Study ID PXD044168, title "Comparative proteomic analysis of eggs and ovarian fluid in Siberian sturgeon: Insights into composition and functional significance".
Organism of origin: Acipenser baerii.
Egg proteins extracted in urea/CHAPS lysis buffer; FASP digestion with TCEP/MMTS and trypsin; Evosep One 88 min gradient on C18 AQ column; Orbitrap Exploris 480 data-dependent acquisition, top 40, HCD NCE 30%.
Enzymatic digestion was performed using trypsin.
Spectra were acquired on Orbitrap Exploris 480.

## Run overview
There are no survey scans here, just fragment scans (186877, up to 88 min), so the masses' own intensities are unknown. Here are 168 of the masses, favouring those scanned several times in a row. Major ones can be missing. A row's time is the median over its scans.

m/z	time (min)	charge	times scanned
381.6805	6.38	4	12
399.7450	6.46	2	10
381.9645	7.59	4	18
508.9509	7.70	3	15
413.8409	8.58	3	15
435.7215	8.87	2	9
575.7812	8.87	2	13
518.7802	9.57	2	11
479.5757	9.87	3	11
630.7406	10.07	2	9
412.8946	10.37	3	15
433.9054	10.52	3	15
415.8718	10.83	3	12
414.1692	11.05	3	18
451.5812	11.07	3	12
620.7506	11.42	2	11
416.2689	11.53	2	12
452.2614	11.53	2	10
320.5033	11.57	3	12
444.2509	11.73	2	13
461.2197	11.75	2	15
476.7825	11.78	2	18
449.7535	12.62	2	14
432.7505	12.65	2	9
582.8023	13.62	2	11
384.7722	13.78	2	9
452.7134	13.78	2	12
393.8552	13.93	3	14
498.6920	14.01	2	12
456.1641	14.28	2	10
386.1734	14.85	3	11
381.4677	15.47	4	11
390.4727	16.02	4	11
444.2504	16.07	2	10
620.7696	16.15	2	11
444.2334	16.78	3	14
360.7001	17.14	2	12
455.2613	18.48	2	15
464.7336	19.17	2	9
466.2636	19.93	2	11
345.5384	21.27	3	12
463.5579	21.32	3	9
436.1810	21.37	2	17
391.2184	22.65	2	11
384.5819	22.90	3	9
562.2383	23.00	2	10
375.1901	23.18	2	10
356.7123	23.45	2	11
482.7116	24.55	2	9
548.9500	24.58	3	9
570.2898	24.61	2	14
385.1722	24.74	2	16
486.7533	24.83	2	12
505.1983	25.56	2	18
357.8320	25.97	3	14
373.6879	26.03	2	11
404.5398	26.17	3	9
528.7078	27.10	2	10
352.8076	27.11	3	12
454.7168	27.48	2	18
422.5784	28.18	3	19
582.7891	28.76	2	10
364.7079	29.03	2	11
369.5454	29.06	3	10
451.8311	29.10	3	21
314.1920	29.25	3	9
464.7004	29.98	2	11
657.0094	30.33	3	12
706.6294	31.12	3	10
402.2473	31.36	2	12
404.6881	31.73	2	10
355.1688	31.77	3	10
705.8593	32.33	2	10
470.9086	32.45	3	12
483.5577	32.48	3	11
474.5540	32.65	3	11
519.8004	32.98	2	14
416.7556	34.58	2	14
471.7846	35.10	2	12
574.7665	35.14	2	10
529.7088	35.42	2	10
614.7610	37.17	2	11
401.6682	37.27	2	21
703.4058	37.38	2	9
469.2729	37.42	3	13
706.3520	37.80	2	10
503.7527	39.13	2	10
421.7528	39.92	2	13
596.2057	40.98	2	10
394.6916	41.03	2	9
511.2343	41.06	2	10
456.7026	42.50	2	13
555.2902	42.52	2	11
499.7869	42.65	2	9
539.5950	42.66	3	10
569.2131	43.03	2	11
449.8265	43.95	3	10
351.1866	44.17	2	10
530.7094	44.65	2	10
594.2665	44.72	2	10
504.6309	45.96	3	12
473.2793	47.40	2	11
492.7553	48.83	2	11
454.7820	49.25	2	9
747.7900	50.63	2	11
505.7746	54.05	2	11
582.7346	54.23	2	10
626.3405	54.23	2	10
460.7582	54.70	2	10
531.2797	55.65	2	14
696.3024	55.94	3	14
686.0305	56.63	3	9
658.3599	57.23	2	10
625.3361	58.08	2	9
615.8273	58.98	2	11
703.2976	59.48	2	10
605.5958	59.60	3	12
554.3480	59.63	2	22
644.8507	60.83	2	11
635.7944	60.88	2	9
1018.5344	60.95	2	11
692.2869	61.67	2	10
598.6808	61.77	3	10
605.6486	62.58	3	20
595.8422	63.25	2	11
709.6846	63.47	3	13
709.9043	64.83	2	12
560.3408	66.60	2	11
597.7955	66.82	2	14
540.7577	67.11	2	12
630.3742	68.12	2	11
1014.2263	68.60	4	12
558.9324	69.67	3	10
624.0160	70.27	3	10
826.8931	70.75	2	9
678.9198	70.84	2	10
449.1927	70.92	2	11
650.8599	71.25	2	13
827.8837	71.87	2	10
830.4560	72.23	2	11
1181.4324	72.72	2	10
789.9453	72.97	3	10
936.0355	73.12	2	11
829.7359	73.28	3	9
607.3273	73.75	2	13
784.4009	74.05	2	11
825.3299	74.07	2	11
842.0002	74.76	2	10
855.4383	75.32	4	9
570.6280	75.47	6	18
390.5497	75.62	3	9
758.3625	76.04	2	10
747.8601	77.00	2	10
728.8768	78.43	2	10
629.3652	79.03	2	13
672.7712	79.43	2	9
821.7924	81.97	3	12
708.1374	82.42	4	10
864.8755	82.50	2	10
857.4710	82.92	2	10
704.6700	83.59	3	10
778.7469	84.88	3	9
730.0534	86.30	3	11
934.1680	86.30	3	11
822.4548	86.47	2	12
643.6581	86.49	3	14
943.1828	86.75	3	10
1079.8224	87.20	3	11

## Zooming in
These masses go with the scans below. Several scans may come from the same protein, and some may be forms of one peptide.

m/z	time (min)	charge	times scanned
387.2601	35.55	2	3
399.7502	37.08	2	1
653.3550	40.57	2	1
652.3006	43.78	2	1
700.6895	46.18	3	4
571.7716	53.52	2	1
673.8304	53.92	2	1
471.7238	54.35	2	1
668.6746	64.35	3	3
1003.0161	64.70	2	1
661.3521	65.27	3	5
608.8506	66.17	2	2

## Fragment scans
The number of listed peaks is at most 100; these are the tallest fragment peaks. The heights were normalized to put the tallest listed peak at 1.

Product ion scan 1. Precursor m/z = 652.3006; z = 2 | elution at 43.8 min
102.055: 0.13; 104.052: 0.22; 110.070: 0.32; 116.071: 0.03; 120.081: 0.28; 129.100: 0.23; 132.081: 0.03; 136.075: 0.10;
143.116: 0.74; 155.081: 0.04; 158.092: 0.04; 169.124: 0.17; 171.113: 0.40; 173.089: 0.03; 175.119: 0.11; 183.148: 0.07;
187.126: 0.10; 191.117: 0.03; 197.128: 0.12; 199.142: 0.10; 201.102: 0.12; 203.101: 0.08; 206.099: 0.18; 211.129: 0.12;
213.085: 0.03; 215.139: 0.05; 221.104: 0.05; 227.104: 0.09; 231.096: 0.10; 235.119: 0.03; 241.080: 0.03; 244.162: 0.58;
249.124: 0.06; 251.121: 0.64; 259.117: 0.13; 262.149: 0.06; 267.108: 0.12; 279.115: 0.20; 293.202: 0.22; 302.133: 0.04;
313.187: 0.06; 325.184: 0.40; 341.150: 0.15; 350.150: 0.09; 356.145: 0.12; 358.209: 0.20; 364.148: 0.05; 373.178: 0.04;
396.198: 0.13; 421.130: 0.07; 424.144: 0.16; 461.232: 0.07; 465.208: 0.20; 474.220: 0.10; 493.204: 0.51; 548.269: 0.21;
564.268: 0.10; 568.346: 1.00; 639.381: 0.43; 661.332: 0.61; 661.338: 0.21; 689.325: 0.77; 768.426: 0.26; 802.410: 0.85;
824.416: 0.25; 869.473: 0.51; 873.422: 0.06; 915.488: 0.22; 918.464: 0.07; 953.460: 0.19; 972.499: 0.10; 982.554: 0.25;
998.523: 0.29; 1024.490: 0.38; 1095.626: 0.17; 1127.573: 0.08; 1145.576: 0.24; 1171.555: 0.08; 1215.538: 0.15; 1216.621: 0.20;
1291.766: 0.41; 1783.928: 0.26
Assignments:
m/z 461.232: y4
m/z 548.269: y5 +S
m/z 824.416: y7 +YL
m/z 953.460: y8 +E
m/z 1024.490: y9 +A
m/z 1171.555: y10 +F
m/z 279.115: b2 +MF
m/z 350.150: b3 +A
m/z 129.100: y1-H2O
m/z 251.121: a2
m/z 102.055: immonium E
m/z 104.052: immonium M
m/z 120.081: immonium F
m/z 136.075: immonium Y
Top hit: MFAEYLSNEAK picked at isotope +1
Certainty: 75%
Close rivals: -
Protein: Coatomer subunit epsilon (EOD39_13753, A0A662YPG9, Acipenser ruthenus), if the peptide is right

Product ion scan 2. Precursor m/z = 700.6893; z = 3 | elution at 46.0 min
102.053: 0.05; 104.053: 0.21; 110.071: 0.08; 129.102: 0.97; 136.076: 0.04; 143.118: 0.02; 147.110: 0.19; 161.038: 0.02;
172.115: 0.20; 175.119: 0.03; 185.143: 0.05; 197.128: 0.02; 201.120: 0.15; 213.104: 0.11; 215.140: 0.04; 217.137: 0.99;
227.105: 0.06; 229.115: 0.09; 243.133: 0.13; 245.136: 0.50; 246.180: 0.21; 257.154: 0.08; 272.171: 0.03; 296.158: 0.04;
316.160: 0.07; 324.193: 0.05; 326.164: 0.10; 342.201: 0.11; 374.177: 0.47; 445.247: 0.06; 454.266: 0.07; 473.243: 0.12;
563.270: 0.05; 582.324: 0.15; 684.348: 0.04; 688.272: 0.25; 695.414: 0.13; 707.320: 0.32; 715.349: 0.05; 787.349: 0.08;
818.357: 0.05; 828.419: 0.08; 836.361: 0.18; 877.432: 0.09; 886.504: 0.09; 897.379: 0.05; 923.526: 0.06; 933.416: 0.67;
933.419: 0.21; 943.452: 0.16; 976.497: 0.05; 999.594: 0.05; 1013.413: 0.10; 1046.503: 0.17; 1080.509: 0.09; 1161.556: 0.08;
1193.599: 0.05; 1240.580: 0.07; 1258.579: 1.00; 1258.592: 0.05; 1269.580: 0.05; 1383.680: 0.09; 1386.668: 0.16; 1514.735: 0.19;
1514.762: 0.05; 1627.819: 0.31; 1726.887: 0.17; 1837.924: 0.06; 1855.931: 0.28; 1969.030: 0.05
Assignments:
m/z 147.110: y1 +K
m/z 246.180: y2 +V
m/z 563.270: y5 +SDD
m/z 707.320: y7 +GS
m/z 836.361: y8 +E
m/z 933.416: y9 +P
m/z 1046.503: y10 +L
m/z 1258.579: y12 +PD
m/z 1386.668: y13 +K
m/z 1514.735: y15 +GA
m/z 1627.819: y16 +L
m/z 1726.887: y17 +V
m/z 1855.931: y18 +E
m/z 1969.030: y19 +L
m/z 245.136: b2 +ML
m/z 374.177: b3 +E
m/z 473.243: b4 +V
m/z 129.102: y1-H2O
m/z 818.357: y8-H2O
m/z 1240.580: y12-H2O
m/z 1837.924: y18-H2O
m/z 976.497: y19-NH3^2
m/z 217.137: a2
m/z 445.247: a4
m/z 215.140: LE-CO internal
m/z 227.105: PE internal
m/z 243.133: LE internal
m/z 324.193: LEV-H2O internal
m/z 342.201: LEV internal
m/z 454.266: KPDL internal
m/z 104.053: immonium M
Top hit: MLEVLGAKPDLPEGSSDDVK
Certainty: 99%
Close rivals: -
Protein: Gelsolin (GSN, A0AAD8CRW3, Acipenser oxyrinchus)

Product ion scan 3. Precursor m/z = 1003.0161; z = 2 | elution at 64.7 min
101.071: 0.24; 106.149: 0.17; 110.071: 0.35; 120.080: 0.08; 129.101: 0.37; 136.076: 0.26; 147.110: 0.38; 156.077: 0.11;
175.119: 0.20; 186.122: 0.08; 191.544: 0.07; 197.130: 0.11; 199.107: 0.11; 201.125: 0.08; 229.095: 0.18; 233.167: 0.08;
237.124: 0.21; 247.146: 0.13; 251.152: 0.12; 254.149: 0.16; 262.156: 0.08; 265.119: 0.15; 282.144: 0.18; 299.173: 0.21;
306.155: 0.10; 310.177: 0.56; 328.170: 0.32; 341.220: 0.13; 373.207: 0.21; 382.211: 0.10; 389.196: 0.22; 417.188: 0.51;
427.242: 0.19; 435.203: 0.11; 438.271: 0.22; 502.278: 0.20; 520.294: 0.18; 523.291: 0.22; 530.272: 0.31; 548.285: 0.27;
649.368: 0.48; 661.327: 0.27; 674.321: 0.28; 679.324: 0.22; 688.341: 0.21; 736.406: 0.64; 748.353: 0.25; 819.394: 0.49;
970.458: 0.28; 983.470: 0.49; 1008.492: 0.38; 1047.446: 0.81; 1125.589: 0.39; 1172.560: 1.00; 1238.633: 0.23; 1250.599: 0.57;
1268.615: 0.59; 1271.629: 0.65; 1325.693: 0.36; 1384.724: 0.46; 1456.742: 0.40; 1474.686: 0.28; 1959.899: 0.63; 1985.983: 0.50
Assignments:
m/z 310.177: y2 +YK
m/z 736.406: y6
m/z 1125.589: y10
m/z 1325.693: y12 +SI
m/z 1456.742: y13 +M
m/z 435.203: b4
m/z 548.285: b5 +L
m/z 679.324: b6 +M
m/z 1268.615: b12
m/z 129.101: y1-H2O
m/z 417.188: b4-H2O
m/z 530.272: b5-H2O
m/z 748.353: b7-H2O
m/z 1008.492: b9-H2O
m/z 1250.599: b12-H2O
m/z 674.321: b13-H2O^2
m/z 199.107: a2
m/z 520.294: a5
m/z 306.155: PAH internal
m/z 328.170: PMV internal
m/z 427.242: PMVV internal
m/z 101.071: immonium Q
m/z 110.071: immonium H
m/z 120.080: immonium F
m/z 136.076: immonium Y
Top hit: EPAHLMSIFGGQPMVVYK picked at isotope +1
Certainty: 90%
Close rivals: -
Protein: Gelsolin (GSN, A0AAD8CRW3, Acipenser oxyrinchus)

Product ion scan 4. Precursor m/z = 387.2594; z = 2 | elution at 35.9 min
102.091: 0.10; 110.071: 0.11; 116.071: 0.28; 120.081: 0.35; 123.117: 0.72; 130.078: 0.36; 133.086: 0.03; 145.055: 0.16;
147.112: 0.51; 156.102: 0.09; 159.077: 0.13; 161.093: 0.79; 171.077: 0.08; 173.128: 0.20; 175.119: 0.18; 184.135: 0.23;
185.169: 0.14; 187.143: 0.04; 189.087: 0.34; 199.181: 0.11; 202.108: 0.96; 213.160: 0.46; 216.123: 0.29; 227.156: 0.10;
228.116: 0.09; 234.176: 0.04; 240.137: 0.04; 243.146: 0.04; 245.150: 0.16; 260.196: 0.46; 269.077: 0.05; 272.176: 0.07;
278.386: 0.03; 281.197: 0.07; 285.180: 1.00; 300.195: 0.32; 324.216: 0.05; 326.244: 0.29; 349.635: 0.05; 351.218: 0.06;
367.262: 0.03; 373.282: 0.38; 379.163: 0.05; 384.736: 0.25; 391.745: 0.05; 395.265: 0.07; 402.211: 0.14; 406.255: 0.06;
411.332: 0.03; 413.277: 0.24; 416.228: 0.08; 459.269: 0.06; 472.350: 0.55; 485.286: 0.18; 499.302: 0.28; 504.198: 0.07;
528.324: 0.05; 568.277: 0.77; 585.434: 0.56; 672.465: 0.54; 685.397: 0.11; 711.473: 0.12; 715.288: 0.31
Assignments:
m/z 147.112: y1 +K
m/z 260.196: y2 +I
m/z 373.282: y3 +L
m/z 472.350: y4 +V
m/z 585.434: y5 +I
m/z 672.465: y6 +S
m/z 189.087: b2 +TS
m/z 171.077: b2-H2O
m/z 161.093: a2
m/z 300.195: SIV internal
m/z 326.244: IVL internal
m/z 413.277: SIVL internal
Top hit: TSIVLIK
Certainty: 60%
Close rivals: TSIVIIK (40%)
Mass alone cannot separate the I and L versions.
Protein: Gelsolin (GSN, A0AAD8CRW3, Acipenser oxyrinchus)

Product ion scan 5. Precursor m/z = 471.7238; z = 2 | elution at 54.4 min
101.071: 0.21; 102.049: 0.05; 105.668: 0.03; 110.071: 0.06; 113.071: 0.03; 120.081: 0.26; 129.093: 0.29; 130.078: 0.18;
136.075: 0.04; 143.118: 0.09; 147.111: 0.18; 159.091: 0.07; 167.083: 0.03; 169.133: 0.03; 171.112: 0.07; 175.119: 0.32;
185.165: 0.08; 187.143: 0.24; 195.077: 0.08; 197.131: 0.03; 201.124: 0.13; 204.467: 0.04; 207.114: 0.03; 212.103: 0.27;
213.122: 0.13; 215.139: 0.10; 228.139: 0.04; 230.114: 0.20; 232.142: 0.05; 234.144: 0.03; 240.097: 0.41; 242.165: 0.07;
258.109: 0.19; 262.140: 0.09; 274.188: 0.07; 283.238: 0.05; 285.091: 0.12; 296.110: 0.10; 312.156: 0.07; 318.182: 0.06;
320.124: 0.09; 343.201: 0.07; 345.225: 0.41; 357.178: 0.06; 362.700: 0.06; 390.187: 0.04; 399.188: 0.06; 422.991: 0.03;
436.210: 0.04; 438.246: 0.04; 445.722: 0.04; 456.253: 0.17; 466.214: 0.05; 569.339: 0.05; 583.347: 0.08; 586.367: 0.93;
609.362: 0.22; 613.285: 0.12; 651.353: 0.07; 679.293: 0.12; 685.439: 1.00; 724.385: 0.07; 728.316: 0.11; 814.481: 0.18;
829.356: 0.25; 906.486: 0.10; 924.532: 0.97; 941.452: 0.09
Assignments:
m/z 147.111: y1 +K
m/z 296.110: y2 +C(mmts)
m/z 466.214: y4 +GL
m/z 613.285: y5 +F
m/z 728.316: y6 +D
m/z 829.356: y7 +T
m/z 215.139: b2 +IT
m/z 197.131: b2-H2O
m/z 312.156: b3-H2O
m/z 187.143: a2
m/z 120.081: immonium F
Top hit: ITDFGLC(mmts)K
Certainty: 50%
Close rivals: LTDFGLC(mmts)K (50%)
Mass alone cannot separate the I and L versions.
Protein: non-specific serine/threonine protein kinase (EOD39_4728, A0A444UHA1, Acipenser ruthenus)

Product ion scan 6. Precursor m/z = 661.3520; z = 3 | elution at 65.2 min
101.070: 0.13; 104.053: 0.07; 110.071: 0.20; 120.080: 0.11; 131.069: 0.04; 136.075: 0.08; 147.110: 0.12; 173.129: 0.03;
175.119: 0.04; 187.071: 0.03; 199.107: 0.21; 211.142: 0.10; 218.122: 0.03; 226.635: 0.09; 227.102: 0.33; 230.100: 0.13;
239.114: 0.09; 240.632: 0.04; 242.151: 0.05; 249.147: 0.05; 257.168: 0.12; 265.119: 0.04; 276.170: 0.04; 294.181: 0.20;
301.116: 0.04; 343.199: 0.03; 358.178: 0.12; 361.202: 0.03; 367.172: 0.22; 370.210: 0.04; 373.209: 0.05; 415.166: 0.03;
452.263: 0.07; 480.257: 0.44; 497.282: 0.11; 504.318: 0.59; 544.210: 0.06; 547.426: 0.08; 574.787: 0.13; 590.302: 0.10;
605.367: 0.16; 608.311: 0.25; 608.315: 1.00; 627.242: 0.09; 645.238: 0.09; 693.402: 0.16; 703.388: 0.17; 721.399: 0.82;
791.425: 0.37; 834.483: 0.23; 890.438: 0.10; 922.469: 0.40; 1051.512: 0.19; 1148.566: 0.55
Assignments:
m/z 147.110: y1 +K
m/z 294.181: y2 +F
m/z 504.318: y4 +PL
m/z 605.367: y5 +T
m/z 791.425: y7 +GE
m/z 922.469: y8 +M
m/z 1051.512: y9 +E
m/z 1148.566: y10 +P
m/z 574.787: y10^2
m/z 239.114: b2 +HT
m/z 367.172: b3 +Q
m/z 480.257: b4 +I
m/z 240.632: b4^2
m/z 608.315: b5 +Q
m/z 721.399: b6 +I
m/z 361.202: b6^2
m/z 834.483: b7 +L
m/z 276.170: y2-H2O
m/z 590.302: b5-H2O
m/z 703.388: b6-H2O
m/z 452.263: a4
m/z 693.402: a6
m/z 187.071: GE internal
m/z 199.107: TP internal
m/z 211.142: LP internal
m/z 227.102: PE internal
m/z 242.151: QI internal
m/z 343.199: TQI internal
m/z 370.210: QIQ internal
m/z 415.166: PEMG internal
m/z 544.210: PEMGE internal
m/z 101.070: immonium Q
m/z 104.053: immonium M
m/z 110.071: immonium H
m/z 120.080: immonium F
Top hit: HTQIQILPEMGETPLFK
Certainty: 99%
Close rivals: -
Protein: Gelsolin (GSN, A0AAD8CRW3, Acipenser oxyrinchus)

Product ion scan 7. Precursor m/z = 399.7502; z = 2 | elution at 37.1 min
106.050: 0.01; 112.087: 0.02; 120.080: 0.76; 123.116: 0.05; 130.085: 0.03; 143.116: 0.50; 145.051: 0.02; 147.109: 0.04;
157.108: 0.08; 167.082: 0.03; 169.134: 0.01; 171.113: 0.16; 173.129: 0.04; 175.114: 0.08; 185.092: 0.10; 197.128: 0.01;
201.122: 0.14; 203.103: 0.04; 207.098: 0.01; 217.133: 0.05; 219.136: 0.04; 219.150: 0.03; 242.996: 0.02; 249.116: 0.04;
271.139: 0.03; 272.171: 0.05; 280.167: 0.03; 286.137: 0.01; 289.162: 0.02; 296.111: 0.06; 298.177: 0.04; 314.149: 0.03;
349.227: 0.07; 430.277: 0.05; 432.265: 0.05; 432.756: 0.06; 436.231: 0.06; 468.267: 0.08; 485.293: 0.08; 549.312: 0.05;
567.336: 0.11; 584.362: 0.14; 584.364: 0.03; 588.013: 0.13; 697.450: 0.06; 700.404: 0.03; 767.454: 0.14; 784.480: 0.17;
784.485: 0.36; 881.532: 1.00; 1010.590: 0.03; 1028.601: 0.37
Assignments:
m/z 272.171: y2 +PR
m/z 485.293: y4 +GR
m/z 697.450: y6 +VL
m/z 349.227: y6^2
m/z 201.122: b2 +TV
m/z 157.108: y1-H2O
m/z 468.267: y4-NH3
m/z 173.129: a2
m/z 112.087: immonium R-NH3
Top hit: TVLGRPR
Certainty: 60%
Close rivals: -
Protein: Endothelin-1 receptor (EOD39_4118, A0A662Z196, Acipenser ruthenus), if the peptide is right

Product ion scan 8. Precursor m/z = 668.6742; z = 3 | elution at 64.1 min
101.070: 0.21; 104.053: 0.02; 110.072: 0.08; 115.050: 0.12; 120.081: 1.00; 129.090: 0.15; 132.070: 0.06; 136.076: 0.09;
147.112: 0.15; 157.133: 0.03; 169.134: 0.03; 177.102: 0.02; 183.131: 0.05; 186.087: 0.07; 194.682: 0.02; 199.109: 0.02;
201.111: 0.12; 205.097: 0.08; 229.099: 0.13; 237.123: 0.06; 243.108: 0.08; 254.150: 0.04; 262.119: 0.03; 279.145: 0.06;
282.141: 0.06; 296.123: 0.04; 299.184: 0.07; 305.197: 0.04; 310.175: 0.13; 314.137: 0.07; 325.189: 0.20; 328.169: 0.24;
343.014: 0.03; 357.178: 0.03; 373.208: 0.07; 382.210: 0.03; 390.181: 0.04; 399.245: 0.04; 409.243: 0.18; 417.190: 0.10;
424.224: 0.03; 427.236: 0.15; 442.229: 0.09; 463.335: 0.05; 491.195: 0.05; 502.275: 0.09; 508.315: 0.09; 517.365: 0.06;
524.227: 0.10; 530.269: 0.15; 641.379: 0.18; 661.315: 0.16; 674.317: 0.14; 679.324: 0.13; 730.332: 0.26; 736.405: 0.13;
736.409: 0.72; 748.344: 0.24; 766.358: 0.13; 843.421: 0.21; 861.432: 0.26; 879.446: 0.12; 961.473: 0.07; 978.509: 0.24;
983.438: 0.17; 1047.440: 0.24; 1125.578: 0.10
Assignments:
m/z 147.112: y1 +K
m/z 310.175: y2 +Y
m/z 409.243: y3 +V
m/z 508.315: y4 +V
m/z 736.405: y6 +PM
m/z 978.509: y9 +GGQ
m/z 1125.578: y10 +F
m/z 679.324: b6
m/z 766.358: b7 +S
m/z 879.446: b8 +I
m/z 424.224: y7-NH3^2
m/z 961.473: y9-NH3
m/z 417.190: b4-H2O
m/z 530.269: b5-H2O
m/z 661.315: b6-H2O
m/z 748.344: b7-H2O
m/z 861.432: b8-H2O
m/z 674.317: b13-H2O^2
m/z 199.109: a2
m/z 115.050: GG internal
m/z 177.102: FG-CO internal
m/z 186.087: GQ internal
m/z 205.097: FG internal
m/z 229.099: PM internal
m/z 243.108: GGQ internal
m/z 262.119: FGG internal
m/z 328.169: PMV internal
m/z 390.181: FGGQ internal
m/z 427.236: PMVV internal
m/z 101.070: immonium Q
m/z 104.053: immonium M
m/z 110.072: immonium H
m/z 120.081: immonium F
m/z 136.076: immonium Y
Top hit: EPAHLMSIFGGQPMVVYK
Certainty: 99%
Close rivals: -
Protein: Gelsolin (GSN, A0AAD8CRW3, Acipenser oxyrinchus)

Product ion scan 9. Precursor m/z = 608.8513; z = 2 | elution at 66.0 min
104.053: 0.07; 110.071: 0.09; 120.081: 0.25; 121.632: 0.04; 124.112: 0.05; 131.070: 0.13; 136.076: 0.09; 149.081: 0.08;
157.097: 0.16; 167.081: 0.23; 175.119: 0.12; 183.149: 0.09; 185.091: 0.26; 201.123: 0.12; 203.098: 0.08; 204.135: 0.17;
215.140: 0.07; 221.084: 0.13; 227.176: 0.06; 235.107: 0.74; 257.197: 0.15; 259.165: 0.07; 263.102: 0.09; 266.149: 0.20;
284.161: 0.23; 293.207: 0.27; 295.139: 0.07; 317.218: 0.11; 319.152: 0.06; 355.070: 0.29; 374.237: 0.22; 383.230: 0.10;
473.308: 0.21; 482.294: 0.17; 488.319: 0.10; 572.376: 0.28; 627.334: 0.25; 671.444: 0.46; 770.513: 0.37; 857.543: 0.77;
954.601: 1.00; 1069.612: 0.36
Assignments:
m/z 204.135: y2 +GK
m/z 317.218: y3 +L
m/z 374.237: y4 +G
m/z 473.308: y5 +V
m/z 572.376: y6 +V
m/z 671.444: y7 +V
m/z 770.513: y8 +V
m/z 857.543: y9 +S
m/z 954.601: y10 +P
m/z 263.102: b2 +DF
m/z 235.107: a2
m/z 157.097: VG internal
m/z 167.081: PS-H2O internal
m/z 185.091: PS internal
m/z 266.149: PSV-H2O internal
m/z 284.161: PSV internal
m/z 383.230: PSVV internal
m/z 482.294: PSVVV internal
m/z 120.081: immonium F
Top hit: DFPSVVVVGLGK
Certainty: 99%
Close rivals: -
Protein: Cytosol aminopeptidase (EOD39_9679, A0A444U018, Acipenser ruthenus)

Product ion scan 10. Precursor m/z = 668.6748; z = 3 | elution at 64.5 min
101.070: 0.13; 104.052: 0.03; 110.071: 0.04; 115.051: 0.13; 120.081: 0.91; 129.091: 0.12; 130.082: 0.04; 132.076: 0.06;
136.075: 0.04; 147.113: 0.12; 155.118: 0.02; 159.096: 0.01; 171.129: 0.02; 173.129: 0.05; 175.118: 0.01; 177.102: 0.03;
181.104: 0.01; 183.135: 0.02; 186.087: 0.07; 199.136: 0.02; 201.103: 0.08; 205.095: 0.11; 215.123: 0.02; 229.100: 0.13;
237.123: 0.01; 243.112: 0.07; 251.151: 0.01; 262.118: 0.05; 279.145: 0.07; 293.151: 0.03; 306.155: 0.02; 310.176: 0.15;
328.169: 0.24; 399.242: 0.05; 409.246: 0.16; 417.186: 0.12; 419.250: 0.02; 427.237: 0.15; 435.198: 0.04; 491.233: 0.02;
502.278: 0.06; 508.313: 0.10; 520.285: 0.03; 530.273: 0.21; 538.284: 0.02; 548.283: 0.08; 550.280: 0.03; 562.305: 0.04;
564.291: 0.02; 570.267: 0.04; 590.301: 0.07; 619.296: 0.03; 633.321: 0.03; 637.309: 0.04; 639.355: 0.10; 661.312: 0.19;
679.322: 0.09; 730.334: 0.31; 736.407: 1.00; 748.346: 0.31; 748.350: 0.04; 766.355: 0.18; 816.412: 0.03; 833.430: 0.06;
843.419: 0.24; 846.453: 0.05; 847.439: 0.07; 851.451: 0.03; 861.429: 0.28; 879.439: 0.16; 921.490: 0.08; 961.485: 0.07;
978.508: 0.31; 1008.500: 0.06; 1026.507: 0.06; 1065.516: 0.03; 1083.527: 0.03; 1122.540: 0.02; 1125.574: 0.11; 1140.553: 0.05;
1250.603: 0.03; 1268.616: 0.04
The same precursor as scan 8 and at about the same time. Recurring here: that scan's b8, y1, y2, y3, y4, y6, y9 and y10.
Assignments:
m/z 147.113: y1 +K
m/z 310.176: y2 +Y
m/z 409.246: y3 +V
m/z 508.313: y4 +V
m/z 639.355: y5 +M
m/z 736.407: y6 +P
m/z 921.490: y8 +GQ
m/z 978.508: y9 +G
m/z 1125.574: y10 +F
m/z 435.198: b4
m/z 548.283: b5 +L
m/z 679.322: b6 +M
m/z 766.355: b7 +S
m/z 879.439: b8 +I
m/z 1026.507: b9 +F
m/z 1083.527: b10 +G
m/z 1140.553: b11 +G
m/z 1268.616: b12 +Q
m/z 293.151: y2-NH3
m/z 847.439: y7-NH3
m/z 961.485: y9-NH3
m/z 417.186: b4-H2O
m/z 530.273: b5-H2O
m/z 661.312: b6-H2O
m/z 748.346: b7-H2O
m/z 861.429: b8-H2O
m/z 1008.500: b9-H2O
m/z 1065.516: b10-H2O
m/z 1122.540: b11-H2O
m/z 1250.603: b12-H2O
m/z 520.285: a5
m/z 115.051: GG internal
m/z 177.102: FG-CO internal
m/z 186.087: GQ internal
m/z 205.095: FG internal
m/z 229.100: PM internal
m/z 251.151: HL internal
m/z 262.118: FGG internal
m/z 306.155: PAH internal
m/z 328.169: PMV internal
m/z 427.237: PMVV internal
m/z 550.280: PAHLM internal
m/z 590.301: PMVVY internal
m/z 637.309: PAHLMS internal
m/z 101.070: immonium Q
m/z 104.052: immonium M
m/z 110.071: immonium H
m/z 120.081: immonium F
m/z 136.075: immonium Y
Top hit: EPAHLMSIFGGQPMVVYK
Certainty: 99%
Close rivals: -
Protein: Gelsolin (GSN, A0AAD8CRW3, Acipenser oxyrinchus)

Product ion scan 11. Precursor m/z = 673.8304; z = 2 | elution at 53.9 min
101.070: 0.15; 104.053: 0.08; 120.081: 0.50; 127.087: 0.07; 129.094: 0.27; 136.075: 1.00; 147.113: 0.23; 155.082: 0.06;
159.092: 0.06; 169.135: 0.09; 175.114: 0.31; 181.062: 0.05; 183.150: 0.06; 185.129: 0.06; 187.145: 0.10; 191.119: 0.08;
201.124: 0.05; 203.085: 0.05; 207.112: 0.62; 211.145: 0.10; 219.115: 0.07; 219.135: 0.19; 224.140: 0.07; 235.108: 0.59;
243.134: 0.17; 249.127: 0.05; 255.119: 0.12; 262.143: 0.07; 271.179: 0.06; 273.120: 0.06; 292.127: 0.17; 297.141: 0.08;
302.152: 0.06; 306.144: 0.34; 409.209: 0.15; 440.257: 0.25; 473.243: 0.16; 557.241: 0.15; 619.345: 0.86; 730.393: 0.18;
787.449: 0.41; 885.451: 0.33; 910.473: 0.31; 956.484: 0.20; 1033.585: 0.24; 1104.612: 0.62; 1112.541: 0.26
Assignments:
m/z 147.113: y1 +K
m/z 262.143: y2 +D
m/z 409.209: y3 +F
m/z 619.345: y5 +PL
m/z 910.473: y7 +YQ
m/z 1112.541: y9 +AM
m/z 235.108: b2 +YA
m/z 306.144: b3 +A
m/z 207.112: a2
m/z 183.150: PL-CO internal
m/z 203.085: AM internal
m/z 211.145: PL internal
m/z 292.127: YQ internal
m/z 473.243: PLFD internal
m/z 101.070: immonium Q
m/z 104.053: immonium M
m/z 120.081: immonium F
m/z 136.075: immonium Y
Top hit: YAAMYQPLFDK
Certainty: 80%
Close rivals: -
Protein: Nucleosome assembly protein 1-like 4 (EOD39_8584, A0A444U3C3, Acipenser ruthenus), if the peptide is right

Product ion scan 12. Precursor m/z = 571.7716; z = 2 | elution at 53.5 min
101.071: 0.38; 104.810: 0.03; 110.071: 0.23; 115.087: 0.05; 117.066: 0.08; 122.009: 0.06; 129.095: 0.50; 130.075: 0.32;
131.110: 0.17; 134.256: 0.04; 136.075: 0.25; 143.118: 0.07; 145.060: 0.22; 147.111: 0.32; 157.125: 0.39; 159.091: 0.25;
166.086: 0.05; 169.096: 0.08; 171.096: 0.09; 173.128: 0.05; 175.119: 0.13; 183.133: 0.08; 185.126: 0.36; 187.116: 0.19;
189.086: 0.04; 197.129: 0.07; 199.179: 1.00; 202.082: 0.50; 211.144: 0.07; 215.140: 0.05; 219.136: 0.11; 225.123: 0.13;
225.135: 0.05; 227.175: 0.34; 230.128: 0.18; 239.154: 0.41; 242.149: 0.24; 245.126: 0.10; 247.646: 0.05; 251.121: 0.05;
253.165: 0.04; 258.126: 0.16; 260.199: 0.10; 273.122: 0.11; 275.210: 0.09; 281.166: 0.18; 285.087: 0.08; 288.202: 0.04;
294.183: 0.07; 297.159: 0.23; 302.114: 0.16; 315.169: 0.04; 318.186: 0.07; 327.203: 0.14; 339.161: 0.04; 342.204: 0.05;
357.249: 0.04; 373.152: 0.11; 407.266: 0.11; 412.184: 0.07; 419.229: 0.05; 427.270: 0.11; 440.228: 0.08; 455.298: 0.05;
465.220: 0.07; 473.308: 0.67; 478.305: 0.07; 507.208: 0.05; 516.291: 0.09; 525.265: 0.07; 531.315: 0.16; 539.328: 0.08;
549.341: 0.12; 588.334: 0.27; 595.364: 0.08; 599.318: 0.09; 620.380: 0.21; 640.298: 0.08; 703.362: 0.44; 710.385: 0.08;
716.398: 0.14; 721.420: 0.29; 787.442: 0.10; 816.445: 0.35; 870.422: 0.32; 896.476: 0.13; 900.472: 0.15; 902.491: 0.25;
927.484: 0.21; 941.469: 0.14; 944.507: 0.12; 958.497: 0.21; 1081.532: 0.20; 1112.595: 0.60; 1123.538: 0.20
Assignments:
m/z 147.111: y1 +K
m/z 260.199: y2 +L
m/z 407.266: y3 +F
m/z 478.305: y4 +A
m/z 549.341: y5 +A
m/z 620.380: y6 +A
m/z 721.420: y7 +T
m/z 870.422: y8 +C(mmts)
m/z 941.469: y9 +A
m/z 145.060: b2 +SG
m/z 202.082: b3 +G
m/z 273.122: b4 +A
m/z 117.066: a2
m/z 245.126: a4
Top hit: SGGAC(mmts)TAAAFLK
Certainty: 99%
Close rivals: -
Protein: Cytosol aminopeptidase (EOD39_9679, A0A444U018, Acipenser ruthenus)

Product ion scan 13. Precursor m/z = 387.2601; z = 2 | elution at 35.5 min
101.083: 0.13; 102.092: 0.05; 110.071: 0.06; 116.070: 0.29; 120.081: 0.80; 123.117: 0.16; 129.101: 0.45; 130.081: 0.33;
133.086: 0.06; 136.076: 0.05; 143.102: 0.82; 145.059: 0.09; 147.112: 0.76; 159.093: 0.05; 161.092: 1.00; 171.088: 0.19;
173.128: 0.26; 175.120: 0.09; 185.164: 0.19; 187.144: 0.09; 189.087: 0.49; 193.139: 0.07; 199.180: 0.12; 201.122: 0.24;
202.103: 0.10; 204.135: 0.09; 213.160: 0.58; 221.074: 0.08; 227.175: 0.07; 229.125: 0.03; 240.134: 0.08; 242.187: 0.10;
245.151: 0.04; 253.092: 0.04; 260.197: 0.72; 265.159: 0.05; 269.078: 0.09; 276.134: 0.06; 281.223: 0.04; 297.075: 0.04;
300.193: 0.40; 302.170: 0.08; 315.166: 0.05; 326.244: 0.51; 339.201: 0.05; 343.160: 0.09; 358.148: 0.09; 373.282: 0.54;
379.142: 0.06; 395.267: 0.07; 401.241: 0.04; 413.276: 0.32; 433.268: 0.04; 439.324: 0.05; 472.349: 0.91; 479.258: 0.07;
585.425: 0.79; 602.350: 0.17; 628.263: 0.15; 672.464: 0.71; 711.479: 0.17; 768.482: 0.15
Assignments:
m/z 147.112: y1 +K
m/z 260.197: y2 +I
m/z 373.282: y3 +L
m/z 472.349: y4 +V
m/z 585.425: y5 +I
m/z 672.464: y6 +S
m/z 189.087: b2 +TS
m/z 302.170: b3 +I
m/z 401.241: b4 +V
m/z 129.101: y1-H2O
m/z 242.187: y2-H2O
m/z 161.092: a2
m/z 173.128: SI-CO internal
m/z 185.164: IV-CO internal
m/z 199.180: LI-CO internal
m/z 201.122: SI internal
m/z 213.160: IV internal
m/z 227.175: LI internal
m/z 300.193: SIV internal
m/z 326.244: IVL internal
m/z 413.276: SIVL internal
m/z 439.324: IVLI internal
Top hit: TSIVLIK
Certainty: 60%
Close rivals: TSIVIIK (40%)
Mass alone cannot separate the I and L versions.
Protein: Gelsolin (GSN, A0AAD8CRW3, Acipenser oxyrinchus)

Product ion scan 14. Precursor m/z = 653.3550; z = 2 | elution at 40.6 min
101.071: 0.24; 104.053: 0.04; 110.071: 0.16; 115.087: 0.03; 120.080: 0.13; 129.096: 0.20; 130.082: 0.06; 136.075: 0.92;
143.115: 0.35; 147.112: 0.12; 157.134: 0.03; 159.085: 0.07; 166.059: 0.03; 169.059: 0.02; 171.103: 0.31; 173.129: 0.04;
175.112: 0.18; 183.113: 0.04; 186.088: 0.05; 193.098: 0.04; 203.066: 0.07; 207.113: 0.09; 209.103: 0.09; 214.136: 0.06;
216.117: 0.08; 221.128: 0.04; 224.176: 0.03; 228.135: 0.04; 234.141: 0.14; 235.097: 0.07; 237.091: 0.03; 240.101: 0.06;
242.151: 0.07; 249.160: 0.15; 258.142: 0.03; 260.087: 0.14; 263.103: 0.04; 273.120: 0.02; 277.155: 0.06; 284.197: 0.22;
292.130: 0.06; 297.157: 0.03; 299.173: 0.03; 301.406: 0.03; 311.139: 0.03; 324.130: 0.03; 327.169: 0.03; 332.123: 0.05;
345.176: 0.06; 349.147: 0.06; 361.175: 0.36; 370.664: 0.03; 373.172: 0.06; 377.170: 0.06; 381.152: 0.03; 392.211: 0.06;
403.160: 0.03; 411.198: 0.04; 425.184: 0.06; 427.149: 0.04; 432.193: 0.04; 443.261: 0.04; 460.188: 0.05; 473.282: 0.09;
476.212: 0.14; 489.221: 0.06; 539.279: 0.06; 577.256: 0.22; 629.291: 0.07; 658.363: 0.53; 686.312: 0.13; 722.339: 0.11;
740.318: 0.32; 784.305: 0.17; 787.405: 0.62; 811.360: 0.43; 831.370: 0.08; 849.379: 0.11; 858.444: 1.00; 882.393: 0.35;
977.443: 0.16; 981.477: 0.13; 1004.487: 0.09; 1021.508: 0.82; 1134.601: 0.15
Assignments:
m/z 473.282: y4
m/z 658.363: y6 +GQ
m/z 787.405: y7 +E
m/z 858.444: y8 +A
m/z 1021.508: y9 +Y
m/z 1134.601: y10 +L
m/z 284.197: b3 +GLL
m/z 1004.487: y9-NH3
m/z 299.173: NLA internal
m/z 101.071: immonium Q
m/z 136.075: immonium Y
Top hit: GLLYAEGQNLAR picked at isotope +1
Certainty: 50%
Close rivals: GILYAEGQNLAR picked at isotope +1 (50%)
Mass alone cannot separate the I and L versions.
Protein: Cytosol aminopeptidase (EOD39_9679, A0A444U018, Acipenser ruthenus)

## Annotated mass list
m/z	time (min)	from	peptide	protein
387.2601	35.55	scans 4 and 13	TSIVLIK (I or L uncertain)	GSN
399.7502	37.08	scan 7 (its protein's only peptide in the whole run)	TVLGRPR (uncertain)	Endothelin-1 receptor (A0A662Z196), if the peptide is right (rests on one peptide)
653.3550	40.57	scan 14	GLLYAEGQNLAR picked at isotope +1 (I or L uncertain)	Cytosol aminopeptidase (A0A444U018)
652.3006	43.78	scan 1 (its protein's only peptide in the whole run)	MFAEYLSNEAK picked at isotope +1 (uncertain)	Coatomer subunit epsilon (A0A662YPG9), if the peptide is right (rests on one peptide)
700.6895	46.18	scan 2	MLEVLGAKPDLPEGSSDDVK	GSN
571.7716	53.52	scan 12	SGGAC(mmts)TAAAFLK	Cytosol aminopeptidase (A0A444U018)
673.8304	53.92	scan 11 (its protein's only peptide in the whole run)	YAAMYQPLFDK (uncertain)	Nucleosome assembly protein 1-like 4 (A0A444U3C3), if the peptide is right (rests on one peptide)
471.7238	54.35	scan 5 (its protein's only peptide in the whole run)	ITDFGLC(mmts)K (I or L uncertain)	non-specific serine/threonine protein kinase (A0A444UHA1) (rests on one peptide)
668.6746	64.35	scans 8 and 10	EPAHLMSIFGGQPMVVYK	GSN
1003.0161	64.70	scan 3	EPAHLMSIFGGQPMVVYK picked at isotope +1	GSN
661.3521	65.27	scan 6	HTQIQILPEMGETPLFK	GSN
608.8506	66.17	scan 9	DFPSVVVVGLGK	Cytosol aminopeptidase (A0A444U018)

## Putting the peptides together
- Scans 2, 3, 4, 6, 8, 10 and 13: 4 peptides of Gelsolin (GSN, A0AAD8CRW3, Acipenser oxyrinchus). These scans cover residues 218-237, 322-338, 488-505 and 698-704 of its 738 residues.
- Scans 9, 12 and 14: 3 peptides of Cytosol aminopeptidase (EOD39_9679, A0A444U018, Acipenser ruthenus). These scans cover residues 83-94, 229-240 and 499-510 of its 559 residues.